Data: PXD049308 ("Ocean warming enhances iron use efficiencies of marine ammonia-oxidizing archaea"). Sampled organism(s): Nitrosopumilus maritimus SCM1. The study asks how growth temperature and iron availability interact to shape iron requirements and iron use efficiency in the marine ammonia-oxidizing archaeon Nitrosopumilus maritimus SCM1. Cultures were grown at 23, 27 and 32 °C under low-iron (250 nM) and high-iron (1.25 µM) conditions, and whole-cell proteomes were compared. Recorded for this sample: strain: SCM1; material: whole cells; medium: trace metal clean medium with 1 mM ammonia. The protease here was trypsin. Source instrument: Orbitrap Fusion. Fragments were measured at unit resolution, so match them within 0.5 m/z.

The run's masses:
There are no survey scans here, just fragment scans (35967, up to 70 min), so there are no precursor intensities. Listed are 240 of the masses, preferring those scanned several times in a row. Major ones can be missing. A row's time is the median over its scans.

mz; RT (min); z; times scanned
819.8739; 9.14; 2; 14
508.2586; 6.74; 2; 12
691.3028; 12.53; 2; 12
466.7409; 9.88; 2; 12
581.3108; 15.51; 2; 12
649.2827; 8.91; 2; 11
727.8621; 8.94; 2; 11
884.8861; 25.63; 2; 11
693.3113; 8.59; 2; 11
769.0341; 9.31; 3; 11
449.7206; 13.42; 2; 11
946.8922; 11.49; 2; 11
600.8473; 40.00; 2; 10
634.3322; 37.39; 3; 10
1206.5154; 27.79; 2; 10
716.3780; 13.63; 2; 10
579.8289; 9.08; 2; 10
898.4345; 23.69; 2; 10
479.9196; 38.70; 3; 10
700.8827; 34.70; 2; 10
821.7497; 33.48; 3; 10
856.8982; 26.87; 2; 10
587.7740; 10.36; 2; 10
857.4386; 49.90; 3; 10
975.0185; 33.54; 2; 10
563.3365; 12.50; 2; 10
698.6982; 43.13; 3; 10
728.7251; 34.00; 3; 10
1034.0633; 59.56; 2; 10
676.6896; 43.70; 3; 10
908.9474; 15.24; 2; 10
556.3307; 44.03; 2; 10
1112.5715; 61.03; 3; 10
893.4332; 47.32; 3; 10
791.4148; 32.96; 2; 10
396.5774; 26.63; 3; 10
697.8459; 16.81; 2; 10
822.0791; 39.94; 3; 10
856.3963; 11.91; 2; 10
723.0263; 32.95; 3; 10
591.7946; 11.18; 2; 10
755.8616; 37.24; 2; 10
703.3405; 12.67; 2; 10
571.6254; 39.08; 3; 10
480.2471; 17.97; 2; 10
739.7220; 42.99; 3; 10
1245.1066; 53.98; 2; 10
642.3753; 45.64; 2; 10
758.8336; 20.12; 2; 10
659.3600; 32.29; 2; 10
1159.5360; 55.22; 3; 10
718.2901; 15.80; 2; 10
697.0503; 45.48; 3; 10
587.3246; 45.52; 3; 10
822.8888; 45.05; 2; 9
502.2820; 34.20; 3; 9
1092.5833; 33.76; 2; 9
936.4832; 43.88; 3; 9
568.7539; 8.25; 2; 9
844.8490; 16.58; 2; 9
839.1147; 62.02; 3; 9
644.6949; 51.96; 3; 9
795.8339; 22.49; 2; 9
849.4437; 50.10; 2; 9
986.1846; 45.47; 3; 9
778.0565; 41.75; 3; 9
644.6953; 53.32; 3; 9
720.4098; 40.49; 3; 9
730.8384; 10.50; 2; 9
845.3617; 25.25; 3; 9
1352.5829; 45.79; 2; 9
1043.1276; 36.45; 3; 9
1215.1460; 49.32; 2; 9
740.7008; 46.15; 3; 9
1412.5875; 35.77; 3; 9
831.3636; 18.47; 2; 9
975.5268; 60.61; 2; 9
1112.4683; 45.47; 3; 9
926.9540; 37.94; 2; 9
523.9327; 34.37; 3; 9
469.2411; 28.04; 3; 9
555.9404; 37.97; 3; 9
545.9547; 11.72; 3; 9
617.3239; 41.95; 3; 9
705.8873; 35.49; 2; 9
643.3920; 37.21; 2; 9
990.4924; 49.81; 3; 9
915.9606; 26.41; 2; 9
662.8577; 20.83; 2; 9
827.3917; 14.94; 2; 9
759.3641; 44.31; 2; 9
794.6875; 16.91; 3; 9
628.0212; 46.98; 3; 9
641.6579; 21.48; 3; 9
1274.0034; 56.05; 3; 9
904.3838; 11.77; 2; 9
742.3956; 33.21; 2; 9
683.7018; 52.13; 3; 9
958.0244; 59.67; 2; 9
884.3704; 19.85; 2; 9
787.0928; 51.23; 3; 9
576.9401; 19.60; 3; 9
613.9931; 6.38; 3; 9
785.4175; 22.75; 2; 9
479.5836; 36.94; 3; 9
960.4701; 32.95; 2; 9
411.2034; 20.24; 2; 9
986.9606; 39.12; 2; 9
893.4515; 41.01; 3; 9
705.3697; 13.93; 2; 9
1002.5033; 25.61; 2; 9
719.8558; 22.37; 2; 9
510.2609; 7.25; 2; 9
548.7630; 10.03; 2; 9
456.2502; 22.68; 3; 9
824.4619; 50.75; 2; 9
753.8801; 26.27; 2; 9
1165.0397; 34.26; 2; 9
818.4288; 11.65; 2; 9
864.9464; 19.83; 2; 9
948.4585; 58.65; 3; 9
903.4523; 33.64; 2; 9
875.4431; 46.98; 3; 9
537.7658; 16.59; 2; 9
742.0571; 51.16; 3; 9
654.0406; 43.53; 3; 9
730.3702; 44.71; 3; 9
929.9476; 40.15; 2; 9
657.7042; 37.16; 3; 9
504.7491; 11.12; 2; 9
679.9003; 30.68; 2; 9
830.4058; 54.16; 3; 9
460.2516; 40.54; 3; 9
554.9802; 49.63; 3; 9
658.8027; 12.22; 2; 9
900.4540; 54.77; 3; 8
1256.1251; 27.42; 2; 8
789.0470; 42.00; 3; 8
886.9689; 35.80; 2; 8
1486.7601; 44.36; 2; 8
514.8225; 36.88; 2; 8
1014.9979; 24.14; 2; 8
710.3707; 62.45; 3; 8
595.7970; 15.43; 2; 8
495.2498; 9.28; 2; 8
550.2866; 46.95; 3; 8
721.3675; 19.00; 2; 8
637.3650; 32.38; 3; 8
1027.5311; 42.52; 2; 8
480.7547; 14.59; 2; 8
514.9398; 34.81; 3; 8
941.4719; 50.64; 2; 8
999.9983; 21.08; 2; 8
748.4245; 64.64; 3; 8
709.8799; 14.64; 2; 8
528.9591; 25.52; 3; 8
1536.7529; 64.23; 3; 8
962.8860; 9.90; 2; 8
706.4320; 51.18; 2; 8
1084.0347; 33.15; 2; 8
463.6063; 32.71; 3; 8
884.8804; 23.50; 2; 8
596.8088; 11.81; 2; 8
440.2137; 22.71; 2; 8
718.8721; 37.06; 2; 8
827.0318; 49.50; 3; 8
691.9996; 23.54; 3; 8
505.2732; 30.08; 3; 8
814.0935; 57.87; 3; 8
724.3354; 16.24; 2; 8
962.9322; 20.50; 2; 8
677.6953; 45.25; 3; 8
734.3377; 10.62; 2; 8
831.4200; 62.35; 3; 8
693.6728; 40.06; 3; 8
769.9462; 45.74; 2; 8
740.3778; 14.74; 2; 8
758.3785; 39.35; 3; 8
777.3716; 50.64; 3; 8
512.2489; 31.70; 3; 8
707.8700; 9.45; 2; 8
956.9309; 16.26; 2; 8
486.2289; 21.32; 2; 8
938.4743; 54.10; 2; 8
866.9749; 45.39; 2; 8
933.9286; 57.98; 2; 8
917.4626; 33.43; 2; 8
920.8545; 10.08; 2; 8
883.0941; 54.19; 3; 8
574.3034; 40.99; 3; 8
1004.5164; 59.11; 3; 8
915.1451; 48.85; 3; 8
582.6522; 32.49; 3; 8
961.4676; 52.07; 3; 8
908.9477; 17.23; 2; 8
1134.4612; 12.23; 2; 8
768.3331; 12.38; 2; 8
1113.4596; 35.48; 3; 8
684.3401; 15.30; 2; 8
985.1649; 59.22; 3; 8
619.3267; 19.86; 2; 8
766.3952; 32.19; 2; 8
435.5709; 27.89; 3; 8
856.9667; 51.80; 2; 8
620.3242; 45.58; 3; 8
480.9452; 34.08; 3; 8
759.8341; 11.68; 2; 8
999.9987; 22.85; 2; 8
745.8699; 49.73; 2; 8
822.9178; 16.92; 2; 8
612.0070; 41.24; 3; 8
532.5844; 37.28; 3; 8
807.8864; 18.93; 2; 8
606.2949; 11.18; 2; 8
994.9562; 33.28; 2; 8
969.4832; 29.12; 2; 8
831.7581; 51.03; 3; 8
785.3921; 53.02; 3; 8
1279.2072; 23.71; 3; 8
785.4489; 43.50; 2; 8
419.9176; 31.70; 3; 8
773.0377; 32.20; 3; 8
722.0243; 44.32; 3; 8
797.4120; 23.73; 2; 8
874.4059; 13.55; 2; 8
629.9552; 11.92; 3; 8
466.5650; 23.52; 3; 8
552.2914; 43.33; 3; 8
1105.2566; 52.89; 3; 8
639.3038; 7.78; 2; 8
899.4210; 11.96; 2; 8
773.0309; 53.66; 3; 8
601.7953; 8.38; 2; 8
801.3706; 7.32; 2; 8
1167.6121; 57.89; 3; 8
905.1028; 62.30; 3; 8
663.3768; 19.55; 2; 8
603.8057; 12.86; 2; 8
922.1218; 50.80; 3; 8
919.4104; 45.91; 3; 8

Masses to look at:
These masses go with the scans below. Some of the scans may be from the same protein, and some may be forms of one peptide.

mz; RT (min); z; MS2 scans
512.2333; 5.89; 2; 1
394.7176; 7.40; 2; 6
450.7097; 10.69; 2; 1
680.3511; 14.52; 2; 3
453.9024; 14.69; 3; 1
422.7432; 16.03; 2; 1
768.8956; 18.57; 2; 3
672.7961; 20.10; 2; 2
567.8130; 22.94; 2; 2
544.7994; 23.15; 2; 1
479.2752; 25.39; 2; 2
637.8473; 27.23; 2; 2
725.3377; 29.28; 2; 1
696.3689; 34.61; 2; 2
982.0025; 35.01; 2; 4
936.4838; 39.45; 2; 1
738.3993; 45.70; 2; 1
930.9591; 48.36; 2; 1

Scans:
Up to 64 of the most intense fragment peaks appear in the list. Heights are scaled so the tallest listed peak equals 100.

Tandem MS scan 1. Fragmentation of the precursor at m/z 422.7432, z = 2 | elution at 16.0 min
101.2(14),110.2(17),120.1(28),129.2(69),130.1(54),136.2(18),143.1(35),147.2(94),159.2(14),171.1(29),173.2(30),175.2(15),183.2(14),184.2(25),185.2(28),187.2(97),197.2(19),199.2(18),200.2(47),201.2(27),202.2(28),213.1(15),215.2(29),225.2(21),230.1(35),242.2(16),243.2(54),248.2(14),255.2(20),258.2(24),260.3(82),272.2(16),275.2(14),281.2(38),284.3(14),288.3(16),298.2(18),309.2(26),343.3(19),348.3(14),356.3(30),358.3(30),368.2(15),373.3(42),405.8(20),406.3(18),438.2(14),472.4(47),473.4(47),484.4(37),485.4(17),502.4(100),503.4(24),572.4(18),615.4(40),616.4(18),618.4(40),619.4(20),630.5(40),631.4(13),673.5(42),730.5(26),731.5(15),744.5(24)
Top hit: NDIEIIK
Match confidence: 99%
Not ruled out: nothing close
Peak assignments:
147.2	y1
260.3	y2
373.3	y3
502.4	y4
615.4	y5
730.5	y6
230.1	b2
343.3	b3
472.4	b4
129.2	y1-H2O
242.2	y2-H2O
213.1	b2-NH3
202.2	a2
503.4	y4+i
616.4	y5+i
731.5	y6+i

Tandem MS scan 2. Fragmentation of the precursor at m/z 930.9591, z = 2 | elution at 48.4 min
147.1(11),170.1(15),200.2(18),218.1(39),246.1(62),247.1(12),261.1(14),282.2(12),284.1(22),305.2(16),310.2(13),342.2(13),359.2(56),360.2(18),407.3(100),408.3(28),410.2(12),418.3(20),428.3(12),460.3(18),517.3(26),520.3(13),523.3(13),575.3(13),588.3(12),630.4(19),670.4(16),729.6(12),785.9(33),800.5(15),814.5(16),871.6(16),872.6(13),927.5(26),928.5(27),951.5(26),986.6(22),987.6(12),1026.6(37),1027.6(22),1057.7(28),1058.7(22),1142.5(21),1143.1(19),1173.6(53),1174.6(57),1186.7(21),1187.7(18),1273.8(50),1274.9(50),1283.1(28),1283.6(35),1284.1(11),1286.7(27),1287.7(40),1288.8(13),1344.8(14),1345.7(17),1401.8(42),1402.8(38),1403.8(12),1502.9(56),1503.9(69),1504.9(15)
Top hit: FSGPGELFVEDYLPYK
Match confidence: 90%
Not ruled out: nothing close
Peak assignments:
147.1	y1
310.2	y2
407.3	y3
520.3	y4
927.5	y7
1026.6	y8
1173.6	y9
1286.7	y10
575.3	b6
428.3	b5-H2O
670.4	b7-H2O
418.3	a5
408.3	y3+i
1027.6	y8+i

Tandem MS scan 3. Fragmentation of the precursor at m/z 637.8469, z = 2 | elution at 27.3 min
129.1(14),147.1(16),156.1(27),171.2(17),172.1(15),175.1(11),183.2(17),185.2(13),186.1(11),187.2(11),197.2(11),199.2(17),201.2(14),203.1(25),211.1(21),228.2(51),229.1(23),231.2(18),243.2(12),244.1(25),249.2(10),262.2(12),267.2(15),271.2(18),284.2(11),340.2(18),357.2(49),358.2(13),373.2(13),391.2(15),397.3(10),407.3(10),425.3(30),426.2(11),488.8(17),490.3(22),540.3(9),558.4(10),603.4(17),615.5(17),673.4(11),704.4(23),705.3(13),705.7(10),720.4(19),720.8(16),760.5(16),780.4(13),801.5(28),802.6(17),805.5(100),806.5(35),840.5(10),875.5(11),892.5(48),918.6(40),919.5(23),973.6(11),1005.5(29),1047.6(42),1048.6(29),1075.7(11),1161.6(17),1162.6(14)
Top hit: LNEITTLVEDK
Match confidence: 99%
Not ruled out: nothing close
Peak assignments:
147.1	y1
262.2	y2
391.2	y3
490.3	y4
603.4	y5
704.4	y6
805.5	y7
918.6	y8
1047.6	y9
1161.6	y10
228.2	b2
357.2	b3
129.1	y1-H2O
373.2	y3-H2O
211.1	b2-NH3
340.2	b3-NH3
358.2	b3+i
705.3	y6+i
806.5	y7+i
919.5	y8+i
1048.6	y9+i
1162.6	y10+i

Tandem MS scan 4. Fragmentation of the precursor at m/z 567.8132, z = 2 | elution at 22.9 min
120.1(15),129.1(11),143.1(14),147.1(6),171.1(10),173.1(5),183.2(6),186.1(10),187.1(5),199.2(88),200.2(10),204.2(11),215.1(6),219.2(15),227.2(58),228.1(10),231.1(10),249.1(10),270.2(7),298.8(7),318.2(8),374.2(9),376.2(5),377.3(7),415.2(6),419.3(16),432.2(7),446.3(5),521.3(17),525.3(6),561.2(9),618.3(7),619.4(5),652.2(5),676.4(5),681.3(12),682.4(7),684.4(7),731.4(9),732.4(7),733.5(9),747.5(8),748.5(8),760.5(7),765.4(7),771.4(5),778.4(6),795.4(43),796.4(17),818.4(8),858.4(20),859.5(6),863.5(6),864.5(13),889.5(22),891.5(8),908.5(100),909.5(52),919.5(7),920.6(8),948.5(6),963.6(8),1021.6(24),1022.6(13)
Top hit: IIINDFTGNK
Match confidence: 95%
Not ruled out: nothing close
Peak assignments:
147.1	y1
318.2	y3
419.3	y4
681.3	y6
795.4	y7
908.5	y8
1021.6	y9
227.2	b2
129.1	y1-H2O
778.4	y7-NH3
891.5	y8-NH3
199.2	a2
120.1	immonium F
682.4	y6+i
796.4	y7+i
909.5	y8+i
1022.6	y9+i

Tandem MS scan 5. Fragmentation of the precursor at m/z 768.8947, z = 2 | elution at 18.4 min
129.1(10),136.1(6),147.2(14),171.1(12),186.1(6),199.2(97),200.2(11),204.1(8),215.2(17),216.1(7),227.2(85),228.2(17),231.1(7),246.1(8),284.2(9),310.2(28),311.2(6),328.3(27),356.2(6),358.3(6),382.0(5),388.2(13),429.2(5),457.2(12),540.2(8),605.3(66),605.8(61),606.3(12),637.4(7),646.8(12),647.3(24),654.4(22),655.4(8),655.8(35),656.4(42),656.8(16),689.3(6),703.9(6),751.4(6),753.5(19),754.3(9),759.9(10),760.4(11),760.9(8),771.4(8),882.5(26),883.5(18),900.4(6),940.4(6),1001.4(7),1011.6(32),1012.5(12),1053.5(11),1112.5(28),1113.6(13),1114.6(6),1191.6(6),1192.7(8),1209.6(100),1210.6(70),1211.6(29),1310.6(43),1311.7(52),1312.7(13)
Top hit: IITPTEEVNTEYK
Match confidence: 99%
Not ruled out: nothing close
Peak assignments:
147.2	y1
310.2	y2
540.2	y4
654.4	y5
753.5	y6
882.5	y7
1011.6	y8
1112.5	y9
1209.6	y10
605.3	y10(2+)
1310.6	y11
655.8	y11(2+)
227.2	b2
328.3	b3
655.4	b6
129.1	y1-H2O
1191.6	y10-H2O
1192.7	y10-NH3
199.2	a2
759.9	parent-H2O(2+)
136.1	immonium Y
754.3	y6+i
1012.5	y8+i
1113.6	y9+i
1210.6	y10+i

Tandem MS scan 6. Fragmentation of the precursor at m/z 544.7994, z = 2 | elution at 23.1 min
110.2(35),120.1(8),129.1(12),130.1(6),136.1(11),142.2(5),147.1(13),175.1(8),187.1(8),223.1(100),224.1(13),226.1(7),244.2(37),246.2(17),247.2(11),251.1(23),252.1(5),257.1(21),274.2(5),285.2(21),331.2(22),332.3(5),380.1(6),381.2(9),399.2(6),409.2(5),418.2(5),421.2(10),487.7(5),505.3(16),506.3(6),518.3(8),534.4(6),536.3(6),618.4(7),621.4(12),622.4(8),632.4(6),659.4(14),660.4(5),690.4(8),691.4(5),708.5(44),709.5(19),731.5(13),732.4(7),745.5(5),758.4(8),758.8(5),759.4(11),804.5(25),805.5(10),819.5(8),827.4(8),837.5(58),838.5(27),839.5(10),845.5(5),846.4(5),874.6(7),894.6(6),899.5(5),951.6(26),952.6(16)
Top hit: HFNFIVSPK
Match confidence: 99%
Not ruled out: nothing close
Peak assignments:
147.1	y1
244.2	y2
331.2	y3
690.4	y6
804.5	y7
951.6	y8
285.2	b2
399.2	b3
659.4	b5
758.4	b6
845.5	b7
129.1	y1-H2O
226.1	y2-H2O
381.2	b3-H2O
827.4	b7-H2O
257.1	a2
518.3	a4
120.1	immonium F
660.4	b5+i
691.4	y6+i
805.5	y7+i
952.6	y8+i

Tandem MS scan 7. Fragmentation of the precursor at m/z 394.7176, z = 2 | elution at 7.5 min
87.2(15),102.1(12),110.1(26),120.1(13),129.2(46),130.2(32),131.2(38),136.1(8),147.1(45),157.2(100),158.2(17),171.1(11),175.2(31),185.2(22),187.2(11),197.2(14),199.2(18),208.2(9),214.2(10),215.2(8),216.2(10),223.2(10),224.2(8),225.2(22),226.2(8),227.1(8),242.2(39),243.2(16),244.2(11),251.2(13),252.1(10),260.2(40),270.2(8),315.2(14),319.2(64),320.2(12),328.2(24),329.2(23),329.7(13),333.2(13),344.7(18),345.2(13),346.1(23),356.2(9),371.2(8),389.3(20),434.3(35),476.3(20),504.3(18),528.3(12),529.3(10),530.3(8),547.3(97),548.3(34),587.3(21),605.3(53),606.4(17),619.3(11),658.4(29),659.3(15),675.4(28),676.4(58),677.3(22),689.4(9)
Top hit: LQIDGSR
Match confidence: 99%
Not ruled out: nothing close
Peak assignments:
175.2	y1
319.2	y3
434.3	y4
547.3	y5
675.4	y6
242.2	b2
157.2	y1-H2O
658.4	y6-NH3
225.2	b2-NH3
214.2	a2
548.3	y5+i
659.3	y6-NH3+i

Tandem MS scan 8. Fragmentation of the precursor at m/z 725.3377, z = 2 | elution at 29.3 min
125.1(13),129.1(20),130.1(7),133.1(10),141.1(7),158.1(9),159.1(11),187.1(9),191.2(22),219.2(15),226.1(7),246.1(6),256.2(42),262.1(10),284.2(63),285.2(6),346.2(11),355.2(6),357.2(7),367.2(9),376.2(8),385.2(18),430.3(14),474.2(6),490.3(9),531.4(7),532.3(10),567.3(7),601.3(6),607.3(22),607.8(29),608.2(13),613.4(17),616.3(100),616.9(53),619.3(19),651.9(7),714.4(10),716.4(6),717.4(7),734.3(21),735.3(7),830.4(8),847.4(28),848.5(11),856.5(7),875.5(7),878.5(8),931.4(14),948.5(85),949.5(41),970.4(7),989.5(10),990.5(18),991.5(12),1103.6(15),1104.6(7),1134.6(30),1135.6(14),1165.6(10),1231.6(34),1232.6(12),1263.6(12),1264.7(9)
Top hit: FAPWTLDENNKD
Match confidence: 99%
Not ruled out: nothing close
Peak assignments:
262.1	y2
376.2	y3
490.3	y4
619.3	y5
734.3	y6
847.4	y7
948.5	y8
1134.6	y9
1231.6	y10
616.3	y10(2+)
651.9	y11(2+)
219.2	b2
601.3	y5-H2O
830.4	y7-NH3
931.4	y8-NH3
607.3	y10-H2O(2+)
191.2	a2
474.2	a4
159.1	immonium W
735.3	y6+i
848.5	y7+i
949.5	y8+i
1135.6	y9+i
1232.6	y10+i

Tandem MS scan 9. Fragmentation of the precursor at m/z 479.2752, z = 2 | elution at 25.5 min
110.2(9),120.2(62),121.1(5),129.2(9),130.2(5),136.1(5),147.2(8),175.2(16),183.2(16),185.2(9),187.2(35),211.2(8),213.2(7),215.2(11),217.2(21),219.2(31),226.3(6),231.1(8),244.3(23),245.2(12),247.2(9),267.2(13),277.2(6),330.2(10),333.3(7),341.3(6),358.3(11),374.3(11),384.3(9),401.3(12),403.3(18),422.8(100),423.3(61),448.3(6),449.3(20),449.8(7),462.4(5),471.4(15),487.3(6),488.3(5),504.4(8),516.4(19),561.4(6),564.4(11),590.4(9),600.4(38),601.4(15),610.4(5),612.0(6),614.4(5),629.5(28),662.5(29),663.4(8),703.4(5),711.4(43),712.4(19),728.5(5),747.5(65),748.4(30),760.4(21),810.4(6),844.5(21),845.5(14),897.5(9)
Top hit: LPFEINPK
Match confidence: 99%
Not ruled out: nothing close
Peak assignments:
147.2	y1
244.3	y2
471.4	y4
600.4	y5
747.5	y6
374.3	y6(2+)
844.5	y7
422.8	y7(2+)
211.2	b2
487.3	b4
129.2	y1-H2O
226.3	y2-H2O
183.2	a2
330.2	a3
358.3	y3 or b3
120.2	immonium F
601.4	y5+i
748.4	y6+i
845.5	y7+i

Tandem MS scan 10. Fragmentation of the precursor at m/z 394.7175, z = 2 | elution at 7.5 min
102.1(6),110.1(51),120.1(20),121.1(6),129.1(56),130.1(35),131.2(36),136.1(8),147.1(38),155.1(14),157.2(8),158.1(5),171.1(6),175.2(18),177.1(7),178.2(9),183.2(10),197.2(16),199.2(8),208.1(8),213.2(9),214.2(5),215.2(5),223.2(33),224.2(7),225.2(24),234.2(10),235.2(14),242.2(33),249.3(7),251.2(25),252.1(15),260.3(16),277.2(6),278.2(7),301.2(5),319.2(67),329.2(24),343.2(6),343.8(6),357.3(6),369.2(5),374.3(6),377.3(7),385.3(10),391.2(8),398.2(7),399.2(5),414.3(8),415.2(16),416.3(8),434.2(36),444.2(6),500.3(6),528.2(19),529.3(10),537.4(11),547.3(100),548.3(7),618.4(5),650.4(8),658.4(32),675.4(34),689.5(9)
The same precursor as scan 7 and at about the same time. The peaks in common include scan 7's b2, y1, y3, y4, y5 and y6.
Top hit: LQIDGSR
Match confidence: 99%
Not ruled out: nothing close
Peak assignments:
175.2	y1
319.2	y3
434.2	y4
547.3	y5
675.4	y6
242.2	b2
157.2	y1-H2O
301.2	y3-H2O
225.2	b2-NH3
548.3	y5+i

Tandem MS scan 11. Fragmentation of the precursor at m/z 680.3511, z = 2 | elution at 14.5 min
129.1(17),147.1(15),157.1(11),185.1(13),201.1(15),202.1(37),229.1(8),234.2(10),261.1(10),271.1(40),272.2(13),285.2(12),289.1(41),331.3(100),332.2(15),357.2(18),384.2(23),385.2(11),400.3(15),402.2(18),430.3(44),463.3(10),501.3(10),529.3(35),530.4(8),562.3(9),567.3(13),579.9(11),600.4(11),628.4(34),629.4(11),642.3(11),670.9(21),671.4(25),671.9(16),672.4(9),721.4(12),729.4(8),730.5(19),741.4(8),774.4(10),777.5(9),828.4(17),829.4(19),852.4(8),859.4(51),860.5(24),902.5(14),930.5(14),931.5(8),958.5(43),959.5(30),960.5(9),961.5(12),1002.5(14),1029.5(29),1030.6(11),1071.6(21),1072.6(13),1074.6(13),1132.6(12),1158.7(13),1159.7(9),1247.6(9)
Top hit: SNSLVEYHVPSK
Match confidence: 99%
Not ruled out: nothing close
Peak assignments:
147.1	y1
234.2	y2
331.3	y3
430.3	y4
567.3	y5
730.5	y6
859.4	y7
958.5	y8
1071.6	y9
1158.7	y10
579.9	y10(2+)
202.1	b2
289.1	b3
402.2	b4
501.3	b5
930.5	b8
1029.5	b9
129.1	y1-H2O
185.1	b2-NH3
271.1	b3-H2O
384.2	b4-H2O
261.1	a3
902.5	a8
671.4	parent-H2O(2+)
860.5	y7+i
931.5	b8+i
959.5	y8+i
1030.6	b9+i
1072.6	y9+i
1159.7	y10+i

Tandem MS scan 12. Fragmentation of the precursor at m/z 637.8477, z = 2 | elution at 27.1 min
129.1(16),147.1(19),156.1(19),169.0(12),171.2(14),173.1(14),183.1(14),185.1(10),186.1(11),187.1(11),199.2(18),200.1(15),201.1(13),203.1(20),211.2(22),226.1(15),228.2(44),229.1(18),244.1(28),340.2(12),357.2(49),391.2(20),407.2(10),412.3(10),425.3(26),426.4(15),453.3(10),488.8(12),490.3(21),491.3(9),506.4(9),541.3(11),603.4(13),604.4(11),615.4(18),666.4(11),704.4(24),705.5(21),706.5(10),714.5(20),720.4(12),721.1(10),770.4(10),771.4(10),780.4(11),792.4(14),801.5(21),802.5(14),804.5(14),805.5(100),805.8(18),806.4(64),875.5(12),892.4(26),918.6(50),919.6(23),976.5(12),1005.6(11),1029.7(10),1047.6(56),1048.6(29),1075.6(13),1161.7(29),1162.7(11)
Same precursor as scan 3 and at about the same time. Shared peaks include that scan's y3, y4, y5, y6, y7, y8, y9 and y10.
Top hit: LNEITTLVEDK
Match confidence: 99%
Not ruled out: nothing close
Peak assignments:
147.1	y1
391.2	y3
490.3	y4
603.4	y5
704.4	y6
805.5	y7
918.6	y8
1047.6	y9
1161.7	y10
228.2	b2
357.2	b3
129.1	y1-H2O
211.2	b2-NH3
340.2	b3-NH3
453.3	b4-NH3
919.6	y8+i
1048.6	y9+i
1162.7	y10+i

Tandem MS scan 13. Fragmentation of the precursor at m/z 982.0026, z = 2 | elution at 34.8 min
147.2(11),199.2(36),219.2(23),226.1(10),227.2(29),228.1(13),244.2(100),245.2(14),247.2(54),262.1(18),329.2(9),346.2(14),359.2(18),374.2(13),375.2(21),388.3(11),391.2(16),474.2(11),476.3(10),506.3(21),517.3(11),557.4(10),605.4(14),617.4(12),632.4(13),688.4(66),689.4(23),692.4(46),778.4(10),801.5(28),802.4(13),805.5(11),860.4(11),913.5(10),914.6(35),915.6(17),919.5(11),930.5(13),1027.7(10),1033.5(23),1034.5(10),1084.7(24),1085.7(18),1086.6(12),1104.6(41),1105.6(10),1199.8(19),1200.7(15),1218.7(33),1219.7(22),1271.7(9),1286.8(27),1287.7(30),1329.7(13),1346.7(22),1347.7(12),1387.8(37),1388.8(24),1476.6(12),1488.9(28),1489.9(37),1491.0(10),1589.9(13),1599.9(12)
Top hit: IIFNEQNANNISVFDPK
Match confidence: 99%
Not ruled out: nothing close
Peak assignments:
147.2	y1
244.2	y2
359.2	y3
506.3	y4
605.4	y5
692.4	y6
805.5	y7
919.5	y8
1033.5	y9
517.3	y9(2+)
1104.6	y10
1218.7	y11
1346.7	y12
1589.9	y14
227.2	b2
374.2	b3
617.4	b5
930.5	b8
1271.7	b11
226.1	y2-H2O
1329.7	y12-NH3
913.5	b8-NH3
199.2	a2
346.2	a3
1034.5	y9+i
1105.6	y10+i
1219.7	y11+i
1347.7	y12+i

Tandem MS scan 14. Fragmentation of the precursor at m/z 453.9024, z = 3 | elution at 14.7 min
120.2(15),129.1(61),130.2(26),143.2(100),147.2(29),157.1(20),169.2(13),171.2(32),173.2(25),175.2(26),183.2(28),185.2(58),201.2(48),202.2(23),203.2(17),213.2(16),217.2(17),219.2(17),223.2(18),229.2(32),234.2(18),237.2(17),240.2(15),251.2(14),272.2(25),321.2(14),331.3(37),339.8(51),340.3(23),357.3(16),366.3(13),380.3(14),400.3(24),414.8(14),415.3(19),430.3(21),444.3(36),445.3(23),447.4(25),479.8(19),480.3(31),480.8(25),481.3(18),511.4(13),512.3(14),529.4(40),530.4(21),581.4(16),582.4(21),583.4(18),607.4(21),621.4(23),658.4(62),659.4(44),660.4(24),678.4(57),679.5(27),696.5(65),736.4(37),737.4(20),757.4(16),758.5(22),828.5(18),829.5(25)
The same neutral mass as scan 11, in a different charge state and at about the same time. The peaks in common include scan 11's y1, y2 and y3.
Top hit: SNSLVEYHVPSK
Match confidence: 98%
Not ruled out: nothing close
Peak assignments:
147.2	y1
234.2	y2
331.3	y3
479.8	y8(2+)
607.4	b11(2+)
129.1	y1-H2O
430.3	y4 or y7(2+)

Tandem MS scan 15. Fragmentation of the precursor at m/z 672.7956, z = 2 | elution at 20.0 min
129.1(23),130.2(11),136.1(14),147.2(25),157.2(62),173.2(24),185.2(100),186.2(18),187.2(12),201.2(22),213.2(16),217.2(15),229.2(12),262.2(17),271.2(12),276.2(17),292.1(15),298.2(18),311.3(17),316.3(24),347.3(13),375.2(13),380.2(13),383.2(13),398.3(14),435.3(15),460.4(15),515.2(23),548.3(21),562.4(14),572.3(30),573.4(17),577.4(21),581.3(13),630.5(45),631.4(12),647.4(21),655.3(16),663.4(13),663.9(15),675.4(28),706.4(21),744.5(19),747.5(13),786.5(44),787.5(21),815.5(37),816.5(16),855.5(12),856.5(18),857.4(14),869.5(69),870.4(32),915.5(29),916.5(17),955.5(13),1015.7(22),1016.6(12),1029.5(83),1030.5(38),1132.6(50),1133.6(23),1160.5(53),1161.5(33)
Top hit: ALMC(+57.02)YESDIDK
Match confidence: 99%
Not ruled out: nothing close
Peak assignments:
147.2	y1
262.2	y2
375.2	y3
577.4	y5
706.4	y6
869.5	y7
435.3	y7(2+)
1029.5	y8
515.2	y8(2+)
1160.5	y9
185.2	b2
316.3	b3
855.5	b7
129.1	y1-H2O
298.2	b3-H2O
157.2	a2
663.9	parent-H2O(2+)
136.1	immonium Y
870.4	y7+i
1030.5	y8+i
1161.5	y9+i

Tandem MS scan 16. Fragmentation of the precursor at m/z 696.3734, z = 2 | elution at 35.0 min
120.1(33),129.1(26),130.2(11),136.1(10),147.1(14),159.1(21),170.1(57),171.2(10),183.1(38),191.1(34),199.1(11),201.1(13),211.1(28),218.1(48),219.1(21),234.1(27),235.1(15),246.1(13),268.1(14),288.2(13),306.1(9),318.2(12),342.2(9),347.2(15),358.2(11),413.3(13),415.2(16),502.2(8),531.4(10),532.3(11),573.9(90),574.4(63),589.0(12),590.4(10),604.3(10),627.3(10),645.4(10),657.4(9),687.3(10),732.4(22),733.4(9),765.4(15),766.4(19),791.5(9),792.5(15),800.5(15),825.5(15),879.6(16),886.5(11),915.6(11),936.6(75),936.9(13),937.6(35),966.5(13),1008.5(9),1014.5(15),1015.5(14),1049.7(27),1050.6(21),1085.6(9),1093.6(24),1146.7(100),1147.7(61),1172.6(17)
Top hit: NMPLGFSQGILSK
Match confidence: 99%
Not ruled out: nothing close
Peak assignments:
147.1	y1
234.1	y2
347.2	y3
645.4	y6
732.4	y7
879.6	y8
936.6	y9
1049.7	y10
1146.7	y11
573.9	y11(2+)
246.1	b2
129.1	y1-H2O
218.1	a2
687.3	parent-H2O(2+)
120.1	immonium F
733.4	y7+i
1050.6	y10+i
1147.7	y11+i

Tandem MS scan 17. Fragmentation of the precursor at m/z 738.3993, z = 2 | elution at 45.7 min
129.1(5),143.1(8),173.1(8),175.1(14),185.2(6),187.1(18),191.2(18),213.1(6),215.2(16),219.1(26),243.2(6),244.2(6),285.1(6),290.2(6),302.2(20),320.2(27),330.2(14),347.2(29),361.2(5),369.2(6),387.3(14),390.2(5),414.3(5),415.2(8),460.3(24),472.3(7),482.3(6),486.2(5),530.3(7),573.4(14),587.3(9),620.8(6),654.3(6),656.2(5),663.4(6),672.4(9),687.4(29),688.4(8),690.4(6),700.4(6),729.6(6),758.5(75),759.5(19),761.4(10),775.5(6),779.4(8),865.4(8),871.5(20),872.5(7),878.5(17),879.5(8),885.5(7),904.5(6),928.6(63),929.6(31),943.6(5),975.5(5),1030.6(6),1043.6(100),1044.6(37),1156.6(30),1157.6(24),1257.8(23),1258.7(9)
Top hit: FATLDGLANIIGDR
Match confidence: 99%
Not ruled out: nothing close
Peak assignments:
175.1	y1
290.2	y2
347.2	y3
460.3	y4
573.4	y5
687.4	y6
758.5	y7
871.5	y8
928.6	y9
1043.6	y10
1156.6	y11
1257.8	y12
219.1	b2
320.2	b3
330.2	y3-NH3
302.2	b3-H2O
415.2	b4-H2O
530.3	b5-H2O
587.3	b6-H2O
700.4	b7-H2O
885.5	b9-H2O
191.2	a2
690.4	a7
761.4	a8
729.6	parent-H2O(2+)
688.4	y6+i
759.5	y7+i
872.5	y8+i
929.6	y9+i
1044.6	y10+i
1157.6	y11+i
1258.7	y12+i

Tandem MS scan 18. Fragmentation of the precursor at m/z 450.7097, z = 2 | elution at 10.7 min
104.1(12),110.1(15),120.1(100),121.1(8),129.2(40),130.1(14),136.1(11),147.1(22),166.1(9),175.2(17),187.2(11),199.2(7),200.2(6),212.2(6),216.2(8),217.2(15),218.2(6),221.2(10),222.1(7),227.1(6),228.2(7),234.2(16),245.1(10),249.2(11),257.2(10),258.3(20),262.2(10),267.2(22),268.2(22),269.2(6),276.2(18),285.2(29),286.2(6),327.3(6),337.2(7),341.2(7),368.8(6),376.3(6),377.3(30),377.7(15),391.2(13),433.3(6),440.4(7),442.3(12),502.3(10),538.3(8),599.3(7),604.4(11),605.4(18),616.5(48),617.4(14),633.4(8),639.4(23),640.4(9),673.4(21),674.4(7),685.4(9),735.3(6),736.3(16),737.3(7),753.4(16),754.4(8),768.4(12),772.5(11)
Top hit: FNTFDEK
Match confidence: 99%
Not ruled out: nothing close
Peak assignments:
147.1	y1
276.2	y2
391.2	y3
538.3	y4
639.4	y5
753.4	y6
377.3	y6(2+)
262.2	b2
129.2	y1-H2O
735.3	y6-H2O
245.1	b2-NH3
234.2	a2
736.3	b6-H2O or y6-NH3
640.4	y5+i

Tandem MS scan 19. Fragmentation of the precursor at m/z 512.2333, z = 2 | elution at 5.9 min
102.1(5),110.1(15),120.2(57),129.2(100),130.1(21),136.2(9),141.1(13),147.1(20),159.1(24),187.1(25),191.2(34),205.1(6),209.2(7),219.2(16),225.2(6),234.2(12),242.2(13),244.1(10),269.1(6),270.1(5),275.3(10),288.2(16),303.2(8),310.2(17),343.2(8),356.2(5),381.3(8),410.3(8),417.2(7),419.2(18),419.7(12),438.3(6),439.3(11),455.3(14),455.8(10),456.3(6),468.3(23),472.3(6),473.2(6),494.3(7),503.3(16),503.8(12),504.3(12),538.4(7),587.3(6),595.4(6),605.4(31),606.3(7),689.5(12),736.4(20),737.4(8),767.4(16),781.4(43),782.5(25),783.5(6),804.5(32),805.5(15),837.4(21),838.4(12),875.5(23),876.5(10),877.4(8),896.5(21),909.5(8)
Top hit: GETMHSFSK
Match confidence: 99%
Not ruled out: nothing close
Peak assignments:
147.1	y1
234.2	y2
381.3	y3
468.3	y4
605.4	y5
303.2	y5(2+)
736.4	y6
837.4	y7
187.1	b2
288.2	b3
419.2	b4
877.4	b8
129.2	y1-H2O
587.3	y5-H2O
410.3	y7-H2O(2+)
538.4	b5-H2O
159.1	a2
503.3	parent-H2O(2+)
110.1	immonium H
120.2	immonium F
606.3	y5+i
737.4	y6+i
838.4	y7+i

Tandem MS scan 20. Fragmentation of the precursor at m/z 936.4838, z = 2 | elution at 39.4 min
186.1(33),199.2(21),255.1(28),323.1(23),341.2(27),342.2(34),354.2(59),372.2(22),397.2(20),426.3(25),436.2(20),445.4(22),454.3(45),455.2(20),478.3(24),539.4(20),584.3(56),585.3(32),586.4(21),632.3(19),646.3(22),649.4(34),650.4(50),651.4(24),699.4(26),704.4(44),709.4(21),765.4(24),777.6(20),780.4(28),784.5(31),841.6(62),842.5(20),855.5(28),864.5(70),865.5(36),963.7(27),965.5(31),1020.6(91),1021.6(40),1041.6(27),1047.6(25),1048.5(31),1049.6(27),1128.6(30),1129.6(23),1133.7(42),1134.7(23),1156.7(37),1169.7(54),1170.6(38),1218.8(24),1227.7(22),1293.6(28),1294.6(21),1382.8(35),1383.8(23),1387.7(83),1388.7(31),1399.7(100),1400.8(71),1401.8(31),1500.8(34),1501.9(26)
Top hit: NASVIC(+57.02)ADSLGPLENLAK
Match confidence: 99%
Not ruled out: nothing close
Peak assignments:
445.4	y4
784.5	y7
841.6	y8
1041.6	y10
1156.7	y11
1227.7	y12
1387.7	y13
1500.8	y14
186.1	b2
372.2	b4
255.1	b3-H2O
354.2	b4-H2O
699.4	b7-NH3
842.5	y8+i
1388.7	y13+i
1501.9	y14+i

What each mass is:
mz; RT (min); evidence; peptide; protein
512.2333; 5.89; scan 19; GETMHSFSK; CARDB domain-containing protein (A9A510)
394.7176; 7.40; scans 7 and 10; LQIDGSR; Lyase (A9A5U0)
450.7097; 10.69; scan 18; FNTFDEK; Lyase (A9A5U0)
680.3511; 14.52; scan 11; SNSLVEYHVPSK; Lyase (A9A5U0)
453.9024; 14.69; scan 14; SNSLVEYHVPSK; Lyase (A9A5U0)
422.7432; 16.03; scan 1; NDIEIIK; Uncharacterized protein (A9A4F9)
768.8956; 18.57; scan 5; IITPTEEVNTEYK; CARDB domain-containing protein (A9A510)
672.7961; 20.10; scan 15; ALMC(+57.02)YESDIDK; Uncharacterized protein (A9A4F9)
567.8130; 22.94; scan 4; IIINDFTGNK; Lyase (A9A5U0)
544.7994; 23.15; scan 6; HFNFIVSPK; Lyase (A9A5U0)
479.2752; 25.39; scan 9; LPFEINPK; Uncharacterized protein (A9A4U6)
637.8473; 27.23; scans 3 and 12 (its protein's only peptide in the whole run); LNEITTLVEDK; Uncharacterized protein (A9A1C2) (rests on one peptide)
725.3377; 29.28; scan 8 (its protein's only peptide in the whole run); FAPWTLDENNKD; SNARE associated Golgi protein (A9A4H6) (rests on one peptide)
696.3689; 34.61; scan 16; NMPLGFSQGILSK; Restriction modification system DNA specificity domain (A9A377)
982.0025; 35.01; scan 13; IIFNEQNANNISVFDPK; Lyase (A9A5U0)
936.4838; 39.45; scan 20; NASVIC(+57.02)ADSLGPLENLAK; Restriction modification system DNA specificity domain (A9A377)
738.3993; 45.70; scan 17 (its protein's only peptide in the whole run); FATLDGLANIIGDR; Uncharacterized protein (A9A1S2) (rests on one peptide)
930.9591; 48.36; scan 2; FSGPGELFVEDYLPYK; Uncharacterized protein (A9A4U6)

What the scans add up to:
- Scans 1 and 15: 2 peptides of Uncharacterized protein (Nmar_0752, A9A4F9). These scans cover residues 93-103 and 124-130 of its 141 residues.
- Scans 2 and 9: 2 peptides of Uncharacterized protein (Nmar_1504, A9A4U6). These scans cover residues 42-49 and 57-72 of its 104 residues.
- Scans 4, 6, 7, 10, 11, 13, 14 and 18: 6 peptides of Lyase (Nmar_1199, A9A5U0). These scans cover residues 152-158, 175-191, 348-376 and 448-456 of its 533 residues.
- Scans 5 and 19: 2 peptides of CARDB domain-containing protein (Nmar_0019, A9A510). These scans cover residues 196-204 and 217-229 of its 314 residues.
- Scans 16 and 20: 2 peptides of Restriction modification system DNA specificity domain (Nmar_0610, A9A377). These scans cover residues 247-259 and 331-348 of its 730 residues.